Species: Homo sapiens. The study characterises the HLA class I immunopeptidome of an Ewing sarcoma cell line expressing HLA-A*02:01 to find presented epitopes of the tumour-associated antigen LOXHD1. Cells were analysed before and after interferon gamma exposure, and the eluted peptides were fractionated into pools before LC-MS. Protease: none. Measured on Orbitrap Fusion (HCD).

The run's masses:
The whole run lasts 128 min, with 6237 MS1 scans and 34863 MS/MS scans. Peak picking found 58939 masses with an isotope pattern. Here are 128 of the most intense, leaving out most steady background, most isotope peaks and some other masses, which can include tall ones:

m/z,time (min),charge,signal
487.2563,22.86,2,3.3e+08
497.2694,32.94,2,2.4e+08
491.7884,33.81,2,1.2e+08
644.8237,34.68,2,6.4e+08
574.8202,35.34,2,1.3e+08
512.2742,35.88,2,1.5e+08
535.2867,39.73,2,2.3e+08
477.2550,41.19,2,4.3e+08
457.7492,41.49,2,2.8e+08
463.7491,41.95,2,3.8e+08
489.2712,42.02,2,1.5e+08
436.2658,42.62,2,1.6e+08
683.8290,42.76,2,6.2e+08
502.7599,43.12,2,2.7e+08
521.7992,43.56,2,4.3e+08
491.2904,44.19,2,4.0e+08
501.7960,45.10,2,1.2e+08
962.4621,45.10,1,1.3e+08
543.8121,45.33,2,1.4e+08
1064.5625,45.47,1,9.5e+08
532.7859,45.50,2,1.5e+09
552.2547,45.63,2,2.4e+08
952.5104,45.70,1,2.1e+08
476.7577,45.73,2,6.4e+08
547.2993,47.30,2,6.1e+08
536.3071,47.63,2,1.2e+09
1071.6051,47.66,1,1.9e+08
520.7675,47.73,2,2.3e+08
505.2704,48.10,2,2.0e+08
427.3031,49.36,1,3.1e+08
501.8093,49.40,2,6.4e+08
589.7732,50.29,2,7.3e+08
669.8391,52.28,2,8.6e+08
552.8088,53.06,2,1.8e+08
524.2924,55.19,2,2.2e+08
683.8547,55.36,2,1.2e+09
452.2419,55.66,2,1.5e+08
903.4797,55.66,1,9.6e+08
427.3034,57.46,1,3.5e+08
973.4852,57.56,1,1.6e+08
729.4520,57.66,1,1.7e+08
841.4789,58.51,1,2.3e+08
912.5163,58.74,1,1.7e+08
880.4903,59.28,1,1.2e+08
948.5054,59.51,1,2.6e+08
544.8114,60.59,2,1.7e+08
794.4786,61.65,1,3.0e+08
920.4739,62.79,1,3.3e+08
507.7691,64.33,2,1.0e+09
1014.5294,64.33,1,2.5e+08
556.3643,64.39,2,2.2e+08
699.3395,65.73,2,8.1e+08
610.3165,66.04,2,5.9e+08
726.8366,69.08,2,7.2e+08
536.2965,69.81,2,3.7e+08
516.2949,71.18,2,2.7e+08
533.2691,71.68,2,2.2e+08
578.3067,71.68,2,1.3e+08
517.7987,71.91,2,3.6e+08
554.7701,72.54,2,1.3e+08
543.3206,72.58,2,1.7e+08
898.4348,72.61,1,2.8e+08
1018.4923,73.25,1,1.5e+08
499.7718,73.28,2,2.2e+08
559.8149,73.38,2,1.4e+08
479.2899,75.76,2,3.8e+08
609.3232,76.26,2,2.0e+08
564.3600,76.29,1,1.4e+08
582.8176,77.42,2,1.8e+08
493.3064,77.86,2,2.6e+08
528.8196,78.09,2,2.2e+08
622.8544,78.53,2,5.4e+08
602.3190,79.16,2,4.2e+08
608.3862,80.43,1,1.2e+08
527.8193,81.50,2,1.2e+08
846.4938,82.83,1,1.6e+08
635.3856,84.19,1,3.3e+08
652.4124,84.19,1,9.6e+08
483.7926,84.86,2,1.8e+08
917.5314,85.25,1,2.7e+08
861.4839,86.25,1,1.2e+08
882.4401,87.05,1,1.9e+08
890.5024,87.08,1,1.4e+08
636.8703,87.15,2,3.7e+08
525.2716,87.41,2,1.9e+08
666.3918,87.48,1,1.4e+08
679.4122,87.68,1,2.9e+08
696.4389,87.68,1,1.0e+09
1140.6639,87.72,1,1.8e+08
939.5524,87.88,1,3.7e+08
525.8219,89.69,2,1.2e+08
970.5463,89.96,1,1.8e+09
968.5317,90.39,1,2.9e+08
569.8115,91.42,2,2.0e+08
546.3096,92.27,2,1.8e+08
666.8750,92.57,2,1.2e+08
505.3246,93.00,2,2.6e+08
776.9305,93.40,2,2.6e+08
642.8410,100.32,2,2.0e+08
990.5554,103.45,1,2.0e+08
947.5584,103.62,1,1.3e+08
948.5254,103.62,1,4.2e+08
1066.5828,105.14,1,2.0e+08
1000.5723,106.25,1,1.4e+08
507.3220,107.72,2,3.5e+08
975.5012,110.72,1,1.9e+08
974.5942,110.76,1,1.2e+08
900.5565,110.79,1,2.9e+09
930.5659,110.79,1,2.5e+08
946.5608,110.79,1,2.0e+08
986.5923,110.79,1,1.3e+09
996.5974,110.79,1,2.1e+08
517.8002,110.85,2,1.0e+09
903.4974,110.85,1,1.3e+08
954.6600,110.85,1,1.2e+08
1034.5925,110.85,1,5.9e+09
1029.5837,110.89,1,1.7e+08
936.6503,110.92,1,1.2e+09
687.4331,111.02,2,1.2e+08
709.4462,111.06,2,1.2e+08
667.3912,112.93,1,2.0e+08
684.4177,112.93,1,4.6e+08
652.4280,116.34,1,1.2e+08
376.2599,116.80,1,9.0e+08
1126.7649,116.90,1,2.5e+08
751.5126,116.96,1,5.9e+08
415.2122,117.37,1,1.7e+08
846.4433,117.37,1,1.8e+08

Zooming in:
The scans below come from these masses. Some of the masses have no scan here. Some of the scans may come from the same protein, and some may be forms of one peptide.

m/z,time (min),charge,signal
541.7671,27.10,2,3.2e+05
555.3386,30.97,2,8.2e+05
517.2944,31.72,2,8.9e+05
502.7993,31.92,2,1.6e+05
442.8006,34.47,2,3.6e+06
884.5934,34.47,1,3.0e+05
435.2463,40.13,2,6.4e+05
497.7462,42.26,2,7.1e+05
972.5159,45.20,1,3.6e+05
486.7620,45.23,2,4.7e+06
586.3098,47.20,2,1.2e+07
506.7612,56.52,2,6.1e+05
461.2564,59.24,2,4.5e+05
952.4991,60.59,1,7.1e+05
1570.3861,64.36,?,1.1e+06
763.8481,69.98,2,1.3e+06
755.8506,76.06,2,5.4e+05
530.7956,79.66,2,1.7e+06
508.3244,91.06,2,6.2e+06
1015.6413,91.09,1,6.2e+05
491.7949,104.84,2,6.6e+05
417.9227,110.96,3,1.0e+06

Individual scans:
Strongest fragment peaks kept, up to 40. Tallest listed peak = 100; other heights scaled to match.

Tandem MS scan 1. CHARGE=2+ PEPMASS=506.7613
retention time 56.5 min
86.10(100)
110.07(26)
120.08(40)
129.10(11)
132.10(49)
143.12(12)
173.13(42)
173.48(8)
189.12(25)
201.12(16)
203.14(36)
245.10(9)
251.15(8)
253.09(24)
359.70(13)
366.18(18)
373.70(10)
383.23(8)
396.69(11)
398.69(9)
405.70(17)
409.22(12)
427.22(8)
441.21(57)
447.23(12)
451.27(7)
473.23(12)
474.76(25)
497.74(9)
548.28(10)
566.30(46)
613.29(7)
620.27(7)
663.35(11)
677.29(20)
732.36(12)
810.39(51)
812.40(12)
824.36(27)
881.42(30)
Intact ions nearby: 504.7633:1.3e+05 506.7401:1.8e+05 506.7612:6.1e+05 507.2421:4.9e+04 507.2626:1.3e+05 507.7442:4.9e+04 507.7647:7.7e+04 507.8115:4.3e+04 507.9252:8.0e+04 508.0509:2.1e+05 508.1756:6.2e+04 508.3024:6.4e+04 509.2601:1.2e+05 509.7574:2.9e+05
Proposed sequence: SLLHDPM[Oxidation]AL
Certainty: 99%
Protein: AP-5 complex subunit beta-1 (AP5B1, Q2VPB7)
Peak identities: 86.10 [imm. L/I] | 110.07 [imm. H] | 132.10 [y1] | 173.13 [a2] | 201.12 [b2] | 203.14 [y2] | 245.10 [internal-PM[Oxidation]] | 251.15 [internal-LH] | 253.09 [internal-HD] | 366.18 [internal-LHD] | 383.23 [y4-64] | 396.69 [b7-18^2] | 405.70 [b7^2] | 441.21 [b8^2] | 447.23 [y4] | 451.27 [b4] | 474.76 [precursor-64^2] | 548.28 [b5-18] | 566.30 [b5] | 663.35 [b6] | 810.39 [b7] | 812.40 [y7] | 881.42 [b8]

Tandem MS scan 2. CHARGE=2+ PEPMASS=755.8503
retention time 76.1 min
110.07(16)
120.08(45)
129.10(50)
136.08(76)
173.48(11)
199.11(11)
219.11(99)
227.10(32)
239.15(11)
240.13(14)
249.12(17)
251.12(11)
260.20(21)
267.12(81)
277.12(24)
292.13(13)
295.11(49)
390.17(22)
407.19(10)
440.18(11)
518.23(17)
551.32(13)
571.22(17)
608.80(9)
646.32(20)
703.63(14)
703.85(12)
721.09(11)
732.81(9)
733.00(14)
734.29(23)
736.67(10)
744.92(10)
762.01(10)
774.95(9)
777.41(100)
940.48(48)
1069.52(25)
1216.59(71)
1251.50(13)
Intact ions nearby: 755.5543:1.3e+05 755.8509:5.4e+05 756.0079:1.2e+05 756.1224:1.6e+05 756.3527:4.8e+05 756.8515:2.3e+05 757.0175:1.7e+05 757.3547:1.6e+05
Proposed sequence: YMFEYPEYQKI
Certainty: 99%
Protein: GPI inositol-deacylase (PGAP1, Q75T13)
Peak identities: 120.08 [imm. F] | 136.08 [imm. Y] | 199.11 [internal-PE-28] | 227.10 [internal-PE] | 249.12 [internal-FE-28] | 260.20 [y2] | 267.12 [a2] | 277.12 [internal-FE] | 292.13 [internal-YQ] | 295.11 [b2] | 390.17 [internal-EYP] | 440.18 [internal-FEY] | 518.23 [internal-PEYQ] | 551.32 [y4] | 571.22 [b4] | 608.80 [y9^2] | 646.32 [internal-PEYQK] | 734.29 [b5] | 777.41 [y6] | 940.48 [y7] | 1069.52 [y8] | 1216.59 [y9] | 1251.50 [b9]

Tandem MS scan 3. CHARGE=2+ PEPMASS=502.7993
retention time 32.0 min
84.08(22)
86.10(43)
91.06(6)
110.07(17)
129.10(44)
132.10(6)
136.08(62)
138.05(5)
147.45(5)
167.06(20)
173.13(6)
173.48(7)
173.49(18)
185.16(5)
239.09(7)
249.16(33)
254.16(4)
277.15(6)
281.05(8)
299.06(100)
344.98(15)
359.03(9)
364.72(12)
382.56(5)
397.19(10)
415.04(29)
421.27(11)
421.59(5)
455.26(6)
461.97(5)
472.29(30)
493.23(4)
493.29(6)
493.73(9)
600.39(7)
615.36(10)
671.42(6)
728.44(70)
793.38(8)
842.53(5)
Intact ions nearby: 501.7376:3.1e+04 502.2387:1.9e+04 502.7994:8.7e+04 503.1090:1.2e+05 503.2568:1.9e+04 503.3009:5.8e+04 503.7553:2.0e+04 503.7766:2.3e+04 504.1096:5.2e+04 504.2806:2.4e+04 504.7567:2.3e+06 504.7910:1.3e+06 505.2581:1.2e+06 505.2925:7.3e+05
Proposed sequence: YLGAKPRSL
Certainty: 99%
Protein: RNA-binding protein 38 (RBM38, Q9H0Z9)
Peak identities: 84.08 [imm. K-17] | 86.10 [imm. L/I] | 132.10 [y1] | 136.08 [imm. Y] | 249.16 [a2] | 254.16 [internal-PR] | 277.15 [b2] | 364.72 [y7^2] | 421.27 [y8^2] | 455.26 [y4-17] | 472.29 [y4] | 600.39 [y5] | 671.42 [y6] | 728.44 [y7]

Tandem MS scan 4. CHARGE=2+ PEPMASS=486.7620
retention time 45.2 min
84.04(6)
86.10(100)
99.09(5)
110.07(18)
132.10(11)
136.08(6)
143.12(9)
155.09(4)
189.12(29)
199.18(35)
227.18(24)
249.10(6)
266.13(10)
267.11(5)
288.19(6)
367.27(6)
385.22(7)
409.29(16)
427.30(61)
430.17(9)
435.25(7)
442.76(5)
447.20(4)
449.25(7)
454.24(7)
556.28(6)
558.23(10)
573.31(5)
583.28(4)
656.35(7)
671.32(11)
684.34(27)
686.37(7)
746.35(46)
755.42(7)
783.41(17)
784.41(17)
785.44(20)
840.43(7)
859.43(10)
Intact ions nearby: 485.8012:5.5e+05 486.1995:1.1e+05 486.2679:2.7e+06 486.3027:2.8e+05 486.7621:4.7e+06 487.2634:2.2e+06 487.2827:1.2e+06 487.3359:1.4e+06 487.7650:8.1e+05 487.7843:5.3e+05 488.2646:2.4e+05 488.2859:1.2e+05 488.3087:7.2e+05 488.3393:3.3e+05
Proposed sequence: ILYEHQLG
Certainty: 99%
Protein: Protein PRRC2C (PRRC2C, Q9Y520)
Peak identities: 84.04 [imm. E-18] | 86.10 [imm. L/I] | 110.07 [imm. H] | 136.08 [imm. Y] | 189.12 [y2] | 199.18 [a2] | 227.18 [b2] | 249.10 [internal-EH-18] | 266.13 [internal-HQ] | 267.11 [internal-EH] | 430.17 [internal-YEH] | 449.25 [b7^2] | 454.24 [y4] | 558.23 [internal-YEHQ] | 583.28 [y5] | 656.35 [b5] | 746.35 [y6] | 859.43 [y7]
Probable second peptide in the scan: RLDNGQVGL (2+), giving 132.10 [y1] | 288.19 [y3] | 385.22 [b3] | 556.28 [b5] | 684.34 [b6] | 783.41 [b7] | 840.43 [b8]

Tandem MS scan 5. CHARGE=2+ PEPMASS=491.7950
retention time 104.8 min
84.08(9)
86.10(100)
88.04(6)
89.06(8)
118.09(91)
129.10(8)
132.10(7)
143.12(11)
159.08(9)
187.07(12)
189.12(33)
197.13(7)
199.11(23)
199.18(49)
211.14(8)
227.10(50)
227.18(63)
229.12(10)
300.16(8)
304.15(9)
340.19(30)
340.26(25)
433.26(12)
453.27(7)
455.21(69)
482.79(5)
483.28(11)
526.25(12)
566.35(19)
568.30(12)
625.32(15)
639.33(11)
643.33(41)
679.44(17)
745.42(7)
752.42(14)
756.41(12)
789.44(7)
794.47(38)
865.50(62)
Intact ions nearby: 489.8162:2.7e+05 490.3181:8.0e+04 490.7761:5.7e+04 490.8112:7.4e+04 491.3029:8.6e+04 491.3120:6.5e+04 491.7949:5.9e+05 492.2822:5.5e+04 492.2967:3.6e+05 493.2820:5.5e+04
Proposed sequence: LLLPELDAV
Certainty: 99%
Protein: GPI inositol-deacylase (PGAP1, Q75T13)
Peak identities: 86.10 [imm. L/I] | 88.04 [imm. D] | 118.09 [y1] | 159.08 [internal-DA-28] | 187.07 [internal-DA] | 189.12 [y2] | 199.11 [internal-PE-28] | 199.18 [a2] | 211.14 [internal-LP] | 227.10 [internal-PE] | 227.18 [b2] | 229.12 [internal-LD] | 300.16 [internal-LDA] | 304.15 [y3] | 340.19 [internal-LPE] | 340.26 [b3] | 453.27 [internal-LLPE] | 455.21 [internal-PELD] | 482.79 [precursor-18^2] | 483.28 [precursor-17^2] | 526.25 [internal-PELDA] | 566.35 [b5] | 625.32 [y6-18] | 643.33 [y6] | 679.44 [b6] | 756.41 [y7] | 794.47 [b7] | 865.50 [b8]

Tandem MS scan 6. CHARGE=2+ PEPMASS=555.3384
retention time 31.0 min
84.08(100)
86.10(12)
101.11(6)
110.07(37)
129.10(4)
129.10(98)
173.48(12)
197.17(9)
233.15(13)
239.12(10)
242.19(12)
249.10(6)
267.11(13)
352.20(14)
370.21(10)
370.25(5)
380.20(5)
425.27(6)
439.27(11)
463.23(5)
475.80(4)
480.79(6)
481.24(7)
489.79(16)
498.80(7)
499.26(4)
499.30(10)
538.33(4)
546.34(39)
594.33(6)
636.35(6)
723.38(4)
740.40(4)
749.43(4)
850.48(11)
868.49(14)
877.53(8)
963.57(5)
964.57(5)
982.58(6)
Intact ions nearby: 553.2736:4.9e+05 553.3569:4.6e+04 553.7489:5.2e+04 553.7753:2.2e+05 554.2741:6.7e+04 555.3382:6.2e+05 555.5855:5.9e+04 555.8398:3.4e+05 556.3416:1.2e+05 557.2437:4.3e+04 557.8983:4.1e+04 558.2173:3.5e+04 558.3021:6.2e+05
Proposed sequence: KLKQIEHTL
Certainty: 99%
Protein: cAMP-dependent protein kinase catalytic subunit alpha (PRKACA, P17612) (or a close relative)
Peak identities: 84.08 [imm. K-17] | 86.10 [imm. L/I] | 101.11 [a1] | 110.07 [imm. H] | 233.15 [y2] | 239.12 [internal-HT] | 242.19 [b2] | 249.10 [internal-EH-18] | 267.11 [internal-EH] | 352.20 [y3-18] | 370.21 [y3] | 370.25 [internal-LKQ] | 380.20 [internal-IEH] | 439.27 [b7^2] | 480.79 [b8-18^2] | 481.24 [y4-18] | 489.79 [b8^2] | 499.26 [y4] | 546.34 [precursor-18^2] | 594.33 [y5-18] | 723.38 [y6-17] | 740.40 [y6] | 850.48 [y7-18] | 868.49 [y7] | 877.53 [b7] | 963.57 [y8-18] | 964.57 [y8-18 iso1]

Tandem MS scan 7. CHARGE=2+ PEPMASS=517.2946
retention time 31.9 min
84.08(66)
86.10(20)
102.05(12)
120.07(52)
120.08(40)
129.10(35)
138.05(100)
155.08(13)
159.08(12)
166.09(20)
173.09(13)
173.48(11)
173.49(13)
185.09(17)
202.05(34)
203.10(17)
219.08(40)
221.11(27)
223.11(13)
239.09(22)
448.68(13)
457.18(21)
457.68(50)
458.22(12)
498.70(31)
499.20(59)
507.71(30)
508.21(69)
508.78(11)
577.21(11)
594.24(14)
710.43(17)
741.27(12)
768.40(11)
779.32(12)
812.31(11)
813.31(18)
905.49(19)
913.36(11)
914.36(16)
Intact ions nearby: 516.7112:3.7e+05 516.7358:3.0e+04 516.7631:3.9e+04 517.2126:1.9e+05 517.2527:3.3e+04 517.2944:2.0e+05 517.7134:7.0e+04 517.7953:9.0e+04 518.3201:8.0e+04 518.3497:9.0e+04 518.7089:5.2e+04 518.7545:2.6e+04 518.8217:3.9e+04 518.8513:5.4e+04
Proposed sequence: KPRSLQTGF
Certainty: 85%
Protein: RNA-binding protein 38 (RBM38, Q9H0Z9)
Peak identities: 84.08 [imm. K-17] | 86.10 [imm. L/I] | 120.08 [imm. F] | 166.09 [y1] | 223.11 [y2] | 508.78 [precursor-17^2] | 710.43 [b6] | 905.49 [y8]

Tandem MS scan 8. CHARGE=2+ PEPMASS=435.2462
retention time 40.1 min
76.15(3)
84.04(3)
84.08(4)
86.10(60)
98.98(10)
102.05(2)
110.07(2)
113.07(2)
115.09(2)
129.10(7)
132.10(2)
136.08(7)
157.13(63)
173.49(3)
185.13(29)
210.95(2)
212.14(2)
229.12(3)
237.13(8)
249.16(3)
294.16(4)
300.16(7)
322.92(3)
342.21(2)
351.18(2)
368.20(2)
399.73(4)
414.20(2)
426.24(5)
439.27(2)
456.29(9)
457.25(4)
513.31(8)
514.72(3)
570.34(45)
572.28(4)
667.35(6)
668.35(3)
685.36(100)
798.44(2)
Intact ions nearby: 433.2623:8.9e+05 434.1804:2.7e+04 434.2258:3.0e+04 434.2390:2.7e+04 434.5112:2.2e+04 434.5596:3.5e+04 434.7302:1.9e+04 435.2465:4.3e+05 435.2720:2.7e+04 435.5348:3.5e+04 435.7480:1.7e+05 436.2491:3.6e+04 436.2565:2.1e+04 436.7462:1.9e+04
Proposed sequence: ALDGGPRAL
Certainty: 99%
Protein: AP-5 complex subunit beta-1 (AP5B1, Q2VPB7)
Peak identities: 86.10 [imm. L/I] | 132.10 [y1] | 157.13 [a2] | 185.13 [b2] | 229.12 [internal-LD] | 300.16 [b3] | 342.21 [y3-17] | 368.20 [internal-GGPR] | 399.73 [y8^2] | 414.20 [b5] | 426.24 [precursor-18^2] | 439.27 [y4-17] | 456.29 [y4] | 513.31 [y5] | 570.34 [y6] | 667.35 [b7] | 685.36 [y7] | 798.44 [y8]

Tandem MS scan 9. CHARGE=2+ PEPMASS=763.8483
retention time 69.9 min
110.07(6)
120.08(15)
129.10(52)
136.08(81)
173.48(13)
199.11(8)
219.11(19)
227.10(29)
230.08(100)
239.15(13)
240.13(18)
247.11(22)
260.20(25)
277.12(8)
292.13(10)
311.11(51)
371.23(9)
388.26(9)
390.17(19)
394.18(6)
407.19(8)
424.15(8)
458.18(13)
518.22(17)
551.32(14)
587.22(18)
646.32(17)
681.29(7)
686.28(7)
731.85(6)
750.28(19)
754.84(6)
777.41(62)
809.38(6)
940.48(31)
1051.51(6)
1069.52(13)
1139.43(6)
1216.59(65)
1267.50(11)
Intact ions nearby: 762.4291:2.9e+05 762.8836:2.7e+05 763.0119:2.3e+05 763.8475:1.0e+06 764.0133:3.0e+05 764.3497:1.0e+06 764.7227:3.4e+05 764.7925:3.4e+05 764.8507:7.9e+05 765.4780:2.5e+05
Against scan 2, this peptide measures about 16.00 Da heavier. The peaks in common include that scan's y2, y4, y6, y7, y8 and y9. Moved by the same mass: scan 2's b2 to 311.11, b4 to 587.22, b5 to 750.28, b9 to 1267.50.
Proposed sequence: YM[Oxidation]FEYPEYQKI
Certainty: 99%
Protein: GPI inositol-deacylase (PGAP1, Q75T13)
Peak identities: 120.08 [imm. F] | 136.08 [imm. Y] | 199.11 [internal-PE-28] | 227.10 [internal-PE] | 247.11 [b2-64] | 260.20 [y2] | 277.12 [internal-FE] | 292.13 [internal-YQ] | 311.11 [b2] | 371.23 [y3-17] | 388.26 [y3] | 390.17 [internal-EYP] | 394.18 [b3-64] | 424.15 [internal-M[Oxidation]FE] | 458.18 [b3] | 518.22 [internal-PEYQ] | 551.32 [y4] | 587.22 [b4] | 646.32 [internal-PEYQK] | 686.28 [b5-64] | 731.85 [precursor-64^2] | 750.28 [b5] | 754.84 [precursor-18^2] | 777.41 [y6] | 940.48 [y7] | 1051.51 [y8-18] | 1069.52 [y8] | 1139.43 [b8] | 1216.59 [y9] | 1267.50 [b9]

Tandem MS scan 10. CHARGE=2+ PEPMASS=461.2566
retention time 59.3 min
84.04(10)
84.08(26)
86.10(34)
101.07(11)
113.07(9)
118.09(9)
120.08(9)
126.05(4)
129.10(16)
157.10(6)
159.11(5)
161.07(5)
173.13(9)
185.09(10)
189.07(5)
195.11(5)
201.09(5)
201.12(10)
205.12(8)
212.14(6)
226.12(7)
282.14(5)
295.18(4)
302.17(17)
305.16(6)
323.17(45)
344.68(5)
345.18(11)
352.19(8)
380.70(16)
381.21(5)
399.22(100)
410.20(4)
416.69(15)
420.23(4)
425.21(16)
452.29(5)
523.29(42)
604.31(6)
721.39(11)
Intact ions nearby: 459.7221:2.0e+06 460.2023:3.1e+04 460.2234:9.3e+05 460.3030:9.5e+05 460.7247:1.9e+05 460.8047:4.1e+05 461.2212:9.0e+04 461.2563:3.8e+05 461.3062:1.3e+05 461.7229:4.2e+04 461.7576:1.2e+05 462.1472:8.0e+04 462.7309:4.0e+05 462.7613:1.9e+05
Proposed sequence: ISPPQPPSV
Certainty: 99%
Protein: Protein PRRC2C (PRRC2C, Q9Y520)
Peak identities: 84.04 [imm. Q-17] | 86.10 [imm. L/I] | 101.07 [imm. Q] | 118.09 [y1] | 157.10 [internal-SP-28] | 173.13 [a2] | 185.09 [internal-SP] | 195.11 [internal-PP] | 201.12 [b2] | 205.12 [y2] | 226.12 [internal-PQ] | 282.14 [internal-SPP] | 302.17 [y3] | 323.17 [internal-PPQ] | 381.21 [y4-18] | 399.22 [y4] | 410.20 [internal-SPPQ] | 420.23 [internal-PPQP] | 523.29 [b5] | 604.31 [internal-PPQPPS] | 721.39 [y7]

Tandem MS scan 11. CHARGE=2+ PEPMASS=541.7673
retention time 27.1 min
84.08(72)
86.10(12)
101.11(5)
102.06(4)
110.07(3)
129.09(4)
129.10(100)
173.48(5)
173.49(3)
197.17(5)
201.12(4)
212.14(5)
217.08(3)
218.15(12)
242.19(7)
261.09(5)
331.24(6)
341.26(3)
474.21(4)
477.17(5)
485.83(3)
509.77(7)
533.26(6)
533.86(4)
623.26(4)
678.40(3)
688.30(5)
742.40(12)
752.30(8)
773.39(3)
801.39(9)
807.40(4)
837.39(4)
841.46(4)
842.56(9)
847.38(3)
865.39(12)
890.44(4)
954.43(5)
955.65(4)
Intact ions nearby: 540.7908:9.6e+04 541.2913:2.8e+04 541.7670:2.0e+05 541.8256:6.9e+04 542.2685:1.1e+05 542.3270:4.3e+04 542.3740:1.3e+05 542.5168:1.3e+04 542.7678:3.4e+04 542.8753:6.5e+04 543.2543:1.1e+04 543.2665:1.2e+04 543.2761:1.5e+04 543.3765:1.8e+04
Proposed sequence: KM[Oxidation]SEMELKA
Certainty: 95%
Protein: Protein PRRC2C (PRRC2C, Q9Y520)
Peak identities: 84.08 [imm. K-17] | 86.10 [imm. L/I] | 101.11 [a1] | 102.06 [imm. E] | 201.12 [y2-17] | 212.14 [b2-64] | 218.15 [y2] | 331.24 [y3] | 477.17 [internal-SEME] | 509.77 [precursor-64^2] | 533.26 [precursor-17^2] | 623.26 [b5] | 688.30 [b6-64] | 752.30 [b6] | 801.39 [b7-64] | 807.40 [y7] | 837.39 [a7] | 847.38 [b7-18] | 865.39 [b7] | 890.44 [y8-64] | 954.43 [y8]

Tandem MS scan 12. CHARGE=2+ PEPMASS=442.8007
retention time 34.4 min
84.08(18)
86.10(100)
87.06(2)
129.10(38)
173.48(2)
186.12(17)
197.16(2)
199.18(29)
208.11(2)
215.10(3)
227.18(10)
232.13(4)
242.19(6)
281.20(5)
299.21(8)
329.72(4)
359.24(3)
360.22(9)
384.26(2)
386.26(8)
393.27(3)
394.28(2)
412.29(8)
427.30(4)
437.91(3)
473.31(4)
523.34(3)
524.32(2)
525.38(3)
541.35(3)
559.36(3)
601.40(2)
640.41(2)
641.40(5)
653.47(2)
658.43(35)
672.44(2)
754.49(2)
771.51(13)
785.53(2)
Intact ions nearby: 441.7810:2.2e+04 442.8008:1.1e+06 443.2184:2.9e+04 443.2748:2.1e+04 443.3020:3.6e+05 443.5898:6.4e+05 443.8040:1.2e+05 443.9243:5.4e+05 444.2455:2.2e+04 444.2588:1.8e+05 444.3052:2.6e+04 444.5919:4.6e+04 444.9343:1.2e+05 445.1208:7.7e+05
Proposed sequence: ILGKIKNV
Certainty: 99%
Protein: S-methyl-5'-thioadenosine phosphorylase (MTAP, Q13126)
Peak identities: 84.08 [imm. K-17] | 86.10 [imm. L/I] | 87.06 [imm. N] | 186.12 [internal-GK] | 199.18 [a2] | 215.10 [y2-17] | 227.18 [b2] | 232.13 [y2] | 242.19 [internal-KI] | 299.21 [internal-LGK] | 329.72 [y6^2] | 360.22 [y3] | 384.26 [b7^2] | 386.26 [y7^2] | 394.28 [b4-18] | 412.29 [b4] | 427.30 [internal-GKIK] | 473.31 [y4] | 525.38 [b5] | 601.40 [y5] | 641.40 [y6-17] | 653.47 [b6] | 658.43 [y6] | 754.49 [y7-17] | 771.51 [y7]

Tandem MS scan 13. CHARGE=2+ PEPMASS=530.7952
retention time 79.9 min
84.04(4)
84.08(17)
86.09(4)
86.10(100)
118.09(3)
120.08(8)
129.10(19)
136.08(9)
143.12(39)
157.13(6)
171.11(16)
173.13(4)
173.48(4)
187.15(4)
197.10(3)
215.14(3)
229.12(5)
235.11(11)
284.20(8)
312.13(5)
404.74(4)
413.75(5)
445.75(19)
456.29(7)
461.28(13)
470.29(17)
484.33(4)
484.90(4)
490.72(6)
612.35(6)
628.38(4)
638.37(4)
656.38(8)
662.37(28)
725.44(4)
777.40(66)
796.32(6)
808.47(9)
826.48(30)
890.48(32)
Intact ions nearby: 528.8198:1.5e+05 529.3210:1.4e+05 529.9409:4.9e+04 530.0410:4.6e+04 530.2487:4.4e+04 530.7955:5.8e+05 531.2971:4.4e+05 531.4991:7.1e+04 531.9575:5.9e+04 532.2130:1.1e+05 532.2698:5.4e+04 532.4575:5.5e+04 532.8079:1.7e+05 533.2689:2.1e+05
Proposed sequence: GLIDGRLTIC
Certainty: 99%
Protein: Signal peptidase complex subunit 2 (SPCS2, Q15005)
Peak identities: 86.10 [imm. L/I] | 143.12 [a2] | 171.11 [b2] | 187.15 [internal-LT-28] | 215.14 [internal-LT] | 229.12 [internal-ID] | 235.11 [y2] | 284.20 [b3] | 404.74 [b8-18^2] | 413.75 [b8^2] | 445.75 [y8^2] | 461.28 [b9-18^2] | 470.29 [b9^2] | 484.33 [internal-RLTI] | 612.35 [b6] | 662.37 [y6] | 725.44 [b7] | 777.40 [y7] | 808.47 [b8-18] | 826.48 [b8] | 890.48 [y8]

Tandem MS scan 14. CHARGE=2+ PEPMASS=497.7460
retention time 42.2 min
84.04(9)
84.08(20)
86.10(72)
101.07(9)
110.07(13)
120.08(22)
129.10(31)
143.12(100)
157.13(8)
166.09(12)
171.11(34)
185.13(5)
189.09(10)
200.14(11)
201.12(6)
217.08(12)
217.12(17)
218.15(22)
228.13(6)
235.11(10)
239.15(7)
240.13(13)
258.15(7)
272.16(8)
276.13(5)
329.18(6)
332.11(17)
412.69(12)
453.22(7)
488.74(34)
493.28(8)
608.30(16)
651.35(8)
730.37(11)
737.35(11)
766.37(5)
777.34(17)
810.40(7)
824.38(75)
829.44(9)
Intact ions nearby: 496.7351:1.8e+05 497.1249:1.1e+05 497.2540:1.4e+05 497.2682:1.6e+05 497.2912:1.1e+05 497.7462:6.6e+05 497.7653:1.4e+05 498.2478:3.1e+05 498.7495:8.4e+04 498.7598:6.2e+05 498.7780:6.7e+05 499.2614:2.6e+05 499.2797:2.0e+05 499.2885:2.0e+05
Proposed sequence: GLSEDFQKA
Certainty: 99%
Protein: Neurochondrin (NCDN, Q9UBB6)
Peak identities: 84.04 [imm. E-18] | 84.08 [imm. K-17] | 86.10 [imm. L/I] | 101.07 [imm. Q] | 120.08 [imm. F] | 143.12 [a2] | 171.11 [b2] | 189.09 [internal-SE-28] | 200.14 [y2-18] | 201.12 [y2-17] | 217.08 [internal-SE] | 218.15 [y2] | 240.13 [b3-18] | 258.15 [b3] | 276.13 [internal-FQ] | 329.18 [y3-17] | 332.11 [internal-SED] | 412.69 [y7^2] | 453.22 [b8^2] | 488.74 [precursor-18^2] | 493.28 [y4] | 608.30 [y5] | 737.35 [y6] | 777.34 [b7] | 824.38 [y7]

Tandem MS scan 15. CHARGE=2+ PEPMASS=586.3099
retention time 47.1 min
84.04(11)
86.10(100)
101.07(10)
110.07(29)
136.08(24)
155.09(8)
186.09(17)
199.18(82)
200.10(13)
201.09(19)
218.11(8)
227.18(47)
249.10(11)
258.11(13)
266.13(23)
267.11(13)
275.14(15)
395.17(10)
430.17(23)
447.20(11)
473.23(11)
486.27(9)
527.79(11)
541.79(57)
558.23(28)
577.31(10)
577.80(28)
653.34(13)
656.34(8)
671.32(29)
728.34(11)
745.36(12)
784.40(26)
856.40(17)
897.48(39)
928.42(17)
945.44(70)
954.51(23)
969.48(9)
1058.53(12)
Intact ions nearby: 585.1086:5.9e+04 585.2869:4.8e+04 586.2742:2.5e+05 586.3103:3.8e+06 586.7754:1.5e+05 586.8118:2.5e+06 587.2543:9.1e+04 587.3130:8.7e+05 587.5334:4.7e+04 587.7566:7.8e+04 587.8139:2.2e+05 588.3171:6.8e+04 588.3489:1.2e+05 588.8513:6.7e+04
Relative to scan 4, this peptide measures about 199.10 Da heavier. Recurring here: scan 4's b2 and b5. Shifted by that mass: scan 4's y4 to 653.34 (y6 here), y6 to 945.44 (y8 here), y7 to 1058.53 (y9 here).
Proposed sequence: ILYEHQLGQA
Certainty: 99%
Protein: Protein PRRC2C (PRRC2C, Q9Y520)
Peak identities: 84.04 [imm. E-18] | 86.10 [imm. L/I] | 101.07 [imm. Q] | 110.07 [imm. H] | 136.08 [imm. Y] | 186.09 [internal-GQ] | 199.18 [a2] | 200.10 [y2-18] | 201.09 [y2-17] | 218.11 [y2] | 227.18 [b2] | 249.10 [internal-EH-18] | 258.11 [y3-17] | 266.13 [internal-HQ] | 267.11 [internal-EH] | 275.14 [y3] | 395.17 [internal-EHQ] | 430.17 [internal-YEH] | 473.23 [y8^2] | 541.79 [b9^2] | 558.23 [internal-YEHQ] | 577.31 [precursor-18^2] | 577.80 [precursor-17^2] | 653.34 [y6] | 656.34 [b5] | 784.40 [b6] | 897.48 [b7] | 928.42 [y8-17] | 945.44 [y8] | 954.51 [b8] | 1058.53 [y9]

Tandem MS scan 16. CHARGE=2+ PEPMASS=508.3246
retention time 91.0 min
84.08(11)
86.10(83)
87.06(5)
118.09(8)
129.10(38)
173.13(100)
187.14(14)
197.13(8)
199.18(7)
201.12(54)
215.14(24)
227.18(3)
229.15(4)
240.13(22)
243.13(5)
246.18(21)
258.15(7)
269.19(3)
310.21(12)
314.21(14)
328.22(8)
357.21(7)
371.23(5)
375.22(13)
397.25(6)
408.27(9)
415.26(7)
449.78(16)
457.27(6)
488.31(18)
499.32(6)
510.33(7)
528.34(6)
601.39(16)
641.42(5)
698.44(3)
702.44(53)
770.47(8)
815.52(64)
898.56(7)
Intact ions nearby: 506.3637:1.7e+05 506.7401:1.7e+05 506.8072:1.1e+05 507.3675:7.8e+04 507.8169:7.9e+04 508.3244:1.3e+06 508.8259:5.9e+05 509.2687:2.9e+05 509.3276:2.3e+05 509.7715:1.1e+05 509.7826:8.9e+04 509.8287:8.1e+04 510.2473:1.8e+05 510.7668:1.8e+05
Proposed sequence: SLITLIEKV
Certainty: 99%
Protein: Carboxypeptidase D (CPD, O75976)
Peak identities: 84.08 [imm. K-17] | 86.10 [imm. L/I] | 118.09 [y1] | 173.13 [a2] | 187.14 [internal-IT-28] | 197.13 [internal-IT-18] | 199.18 [internal-LI-28] | 201.12 [b2] | 215.14 [internal-IT] | 227.18 [internal-LI] | 229.15 [y2-17] | 240.13 [internal-EK-18] | 243.13 [internal-IE] | 246.18 [y2] | 258.15 [internal-EK] | 310.21 [internal-LIT-18] | 314.21 [b3] | 328.22 [internal-LIT] | 357.21 [y3-18] | 371.23 [internal-IEK] | 375.22 [y3] | 397.25 [b4-18] | 408.27 [y7^2] | 415.26 [b4] | 449.78 [b8^2] | 457.27 [internal-TLIE] | 488.31 [y4] | 499.32 [precursor-18^2] | 510.33 [b5-18] | 528.34 [b5] | 601.39 [y5] | 641.42 [b6] | 702.44 [y6] | 770.47 [b7] | 815.52 [y7] | 898.56 [b8]

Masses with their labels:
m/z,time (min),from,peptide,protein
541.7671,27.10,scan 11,KM[Oxidation]SEMELKA,PRRC2C
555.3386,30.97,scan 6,KLKQIEHTL,PRKACA (or a close relative)
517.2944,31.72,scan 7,KPRSLQTGF,RBM38
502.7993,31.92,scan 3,YLGAKPRSL,RBM38
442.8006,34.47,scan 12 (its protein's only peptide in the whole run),ILGKIKNV,MTAP (rests on one peptide)
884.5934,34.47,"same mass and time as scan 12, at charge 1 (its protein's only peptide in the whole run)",ILGKIKNV,MTAP (rests on one peptide)
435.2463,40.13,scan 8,ALDGGPRAL,AP5B1
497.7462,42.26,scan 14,GLSEDFQKA,NCDN
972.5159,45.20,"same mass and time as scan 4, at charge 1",ILYEHQLG,PRRC2C
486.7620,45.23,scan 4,ILYEHQLG,PRRC2C
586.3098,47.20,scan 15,ILYEHQLGQA,PRRC2C
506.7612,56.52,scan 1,SLLHDPM[Oxidation]AL,AP5B1
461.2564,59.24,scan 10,ISPPQPPSV,PRRC2C
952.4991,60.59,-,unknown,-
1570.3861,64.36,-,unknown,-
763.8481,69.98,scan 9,YM[Oxidation]FEYPEYQKI,PGAP1
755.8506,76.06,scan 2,YMFEYPEYQKI,PGAP1
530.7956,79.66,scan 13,GLIDGRLTIC,SPCS2
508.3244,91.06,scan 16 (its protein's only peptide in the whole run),SLITLIEKV,CPD (rests on one peptide)
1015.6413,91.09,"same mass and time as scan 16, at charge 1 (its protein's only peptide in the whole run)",SLITLIEKV,CPD (rests on one peptide)
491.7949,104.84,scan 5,LLLPELDAV,PGAP1
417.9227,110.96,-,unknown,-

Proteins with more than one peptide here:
- Scans 1 and 8: 2 peptides of AP-5 complex subunit beta-1 (AP5B1, Q2VPB7). These scans cover residues 404-412 and 453-461 of its 878 residues.
- Scans 2, 5 and 9: 2 peptides of GPI inositol-deacylase (PGAP1, Q75T13). These scans cover residues 41-51 and 662-670 of its 922 residues.
- Scans 3 and 7: 2 peptides of RNA-binding protein 38 (RBM38, Q9H0Z9). These scans cover residues 110-122 of its 239 residues.
- Scans 4, 10, 11 and 15: 4 peptides of Protein PRRC2C (PRRC2C, Q9Y520). These scans cover residues 2012-2020, 2521-2530 and 2654-2662 of its 2896 residues.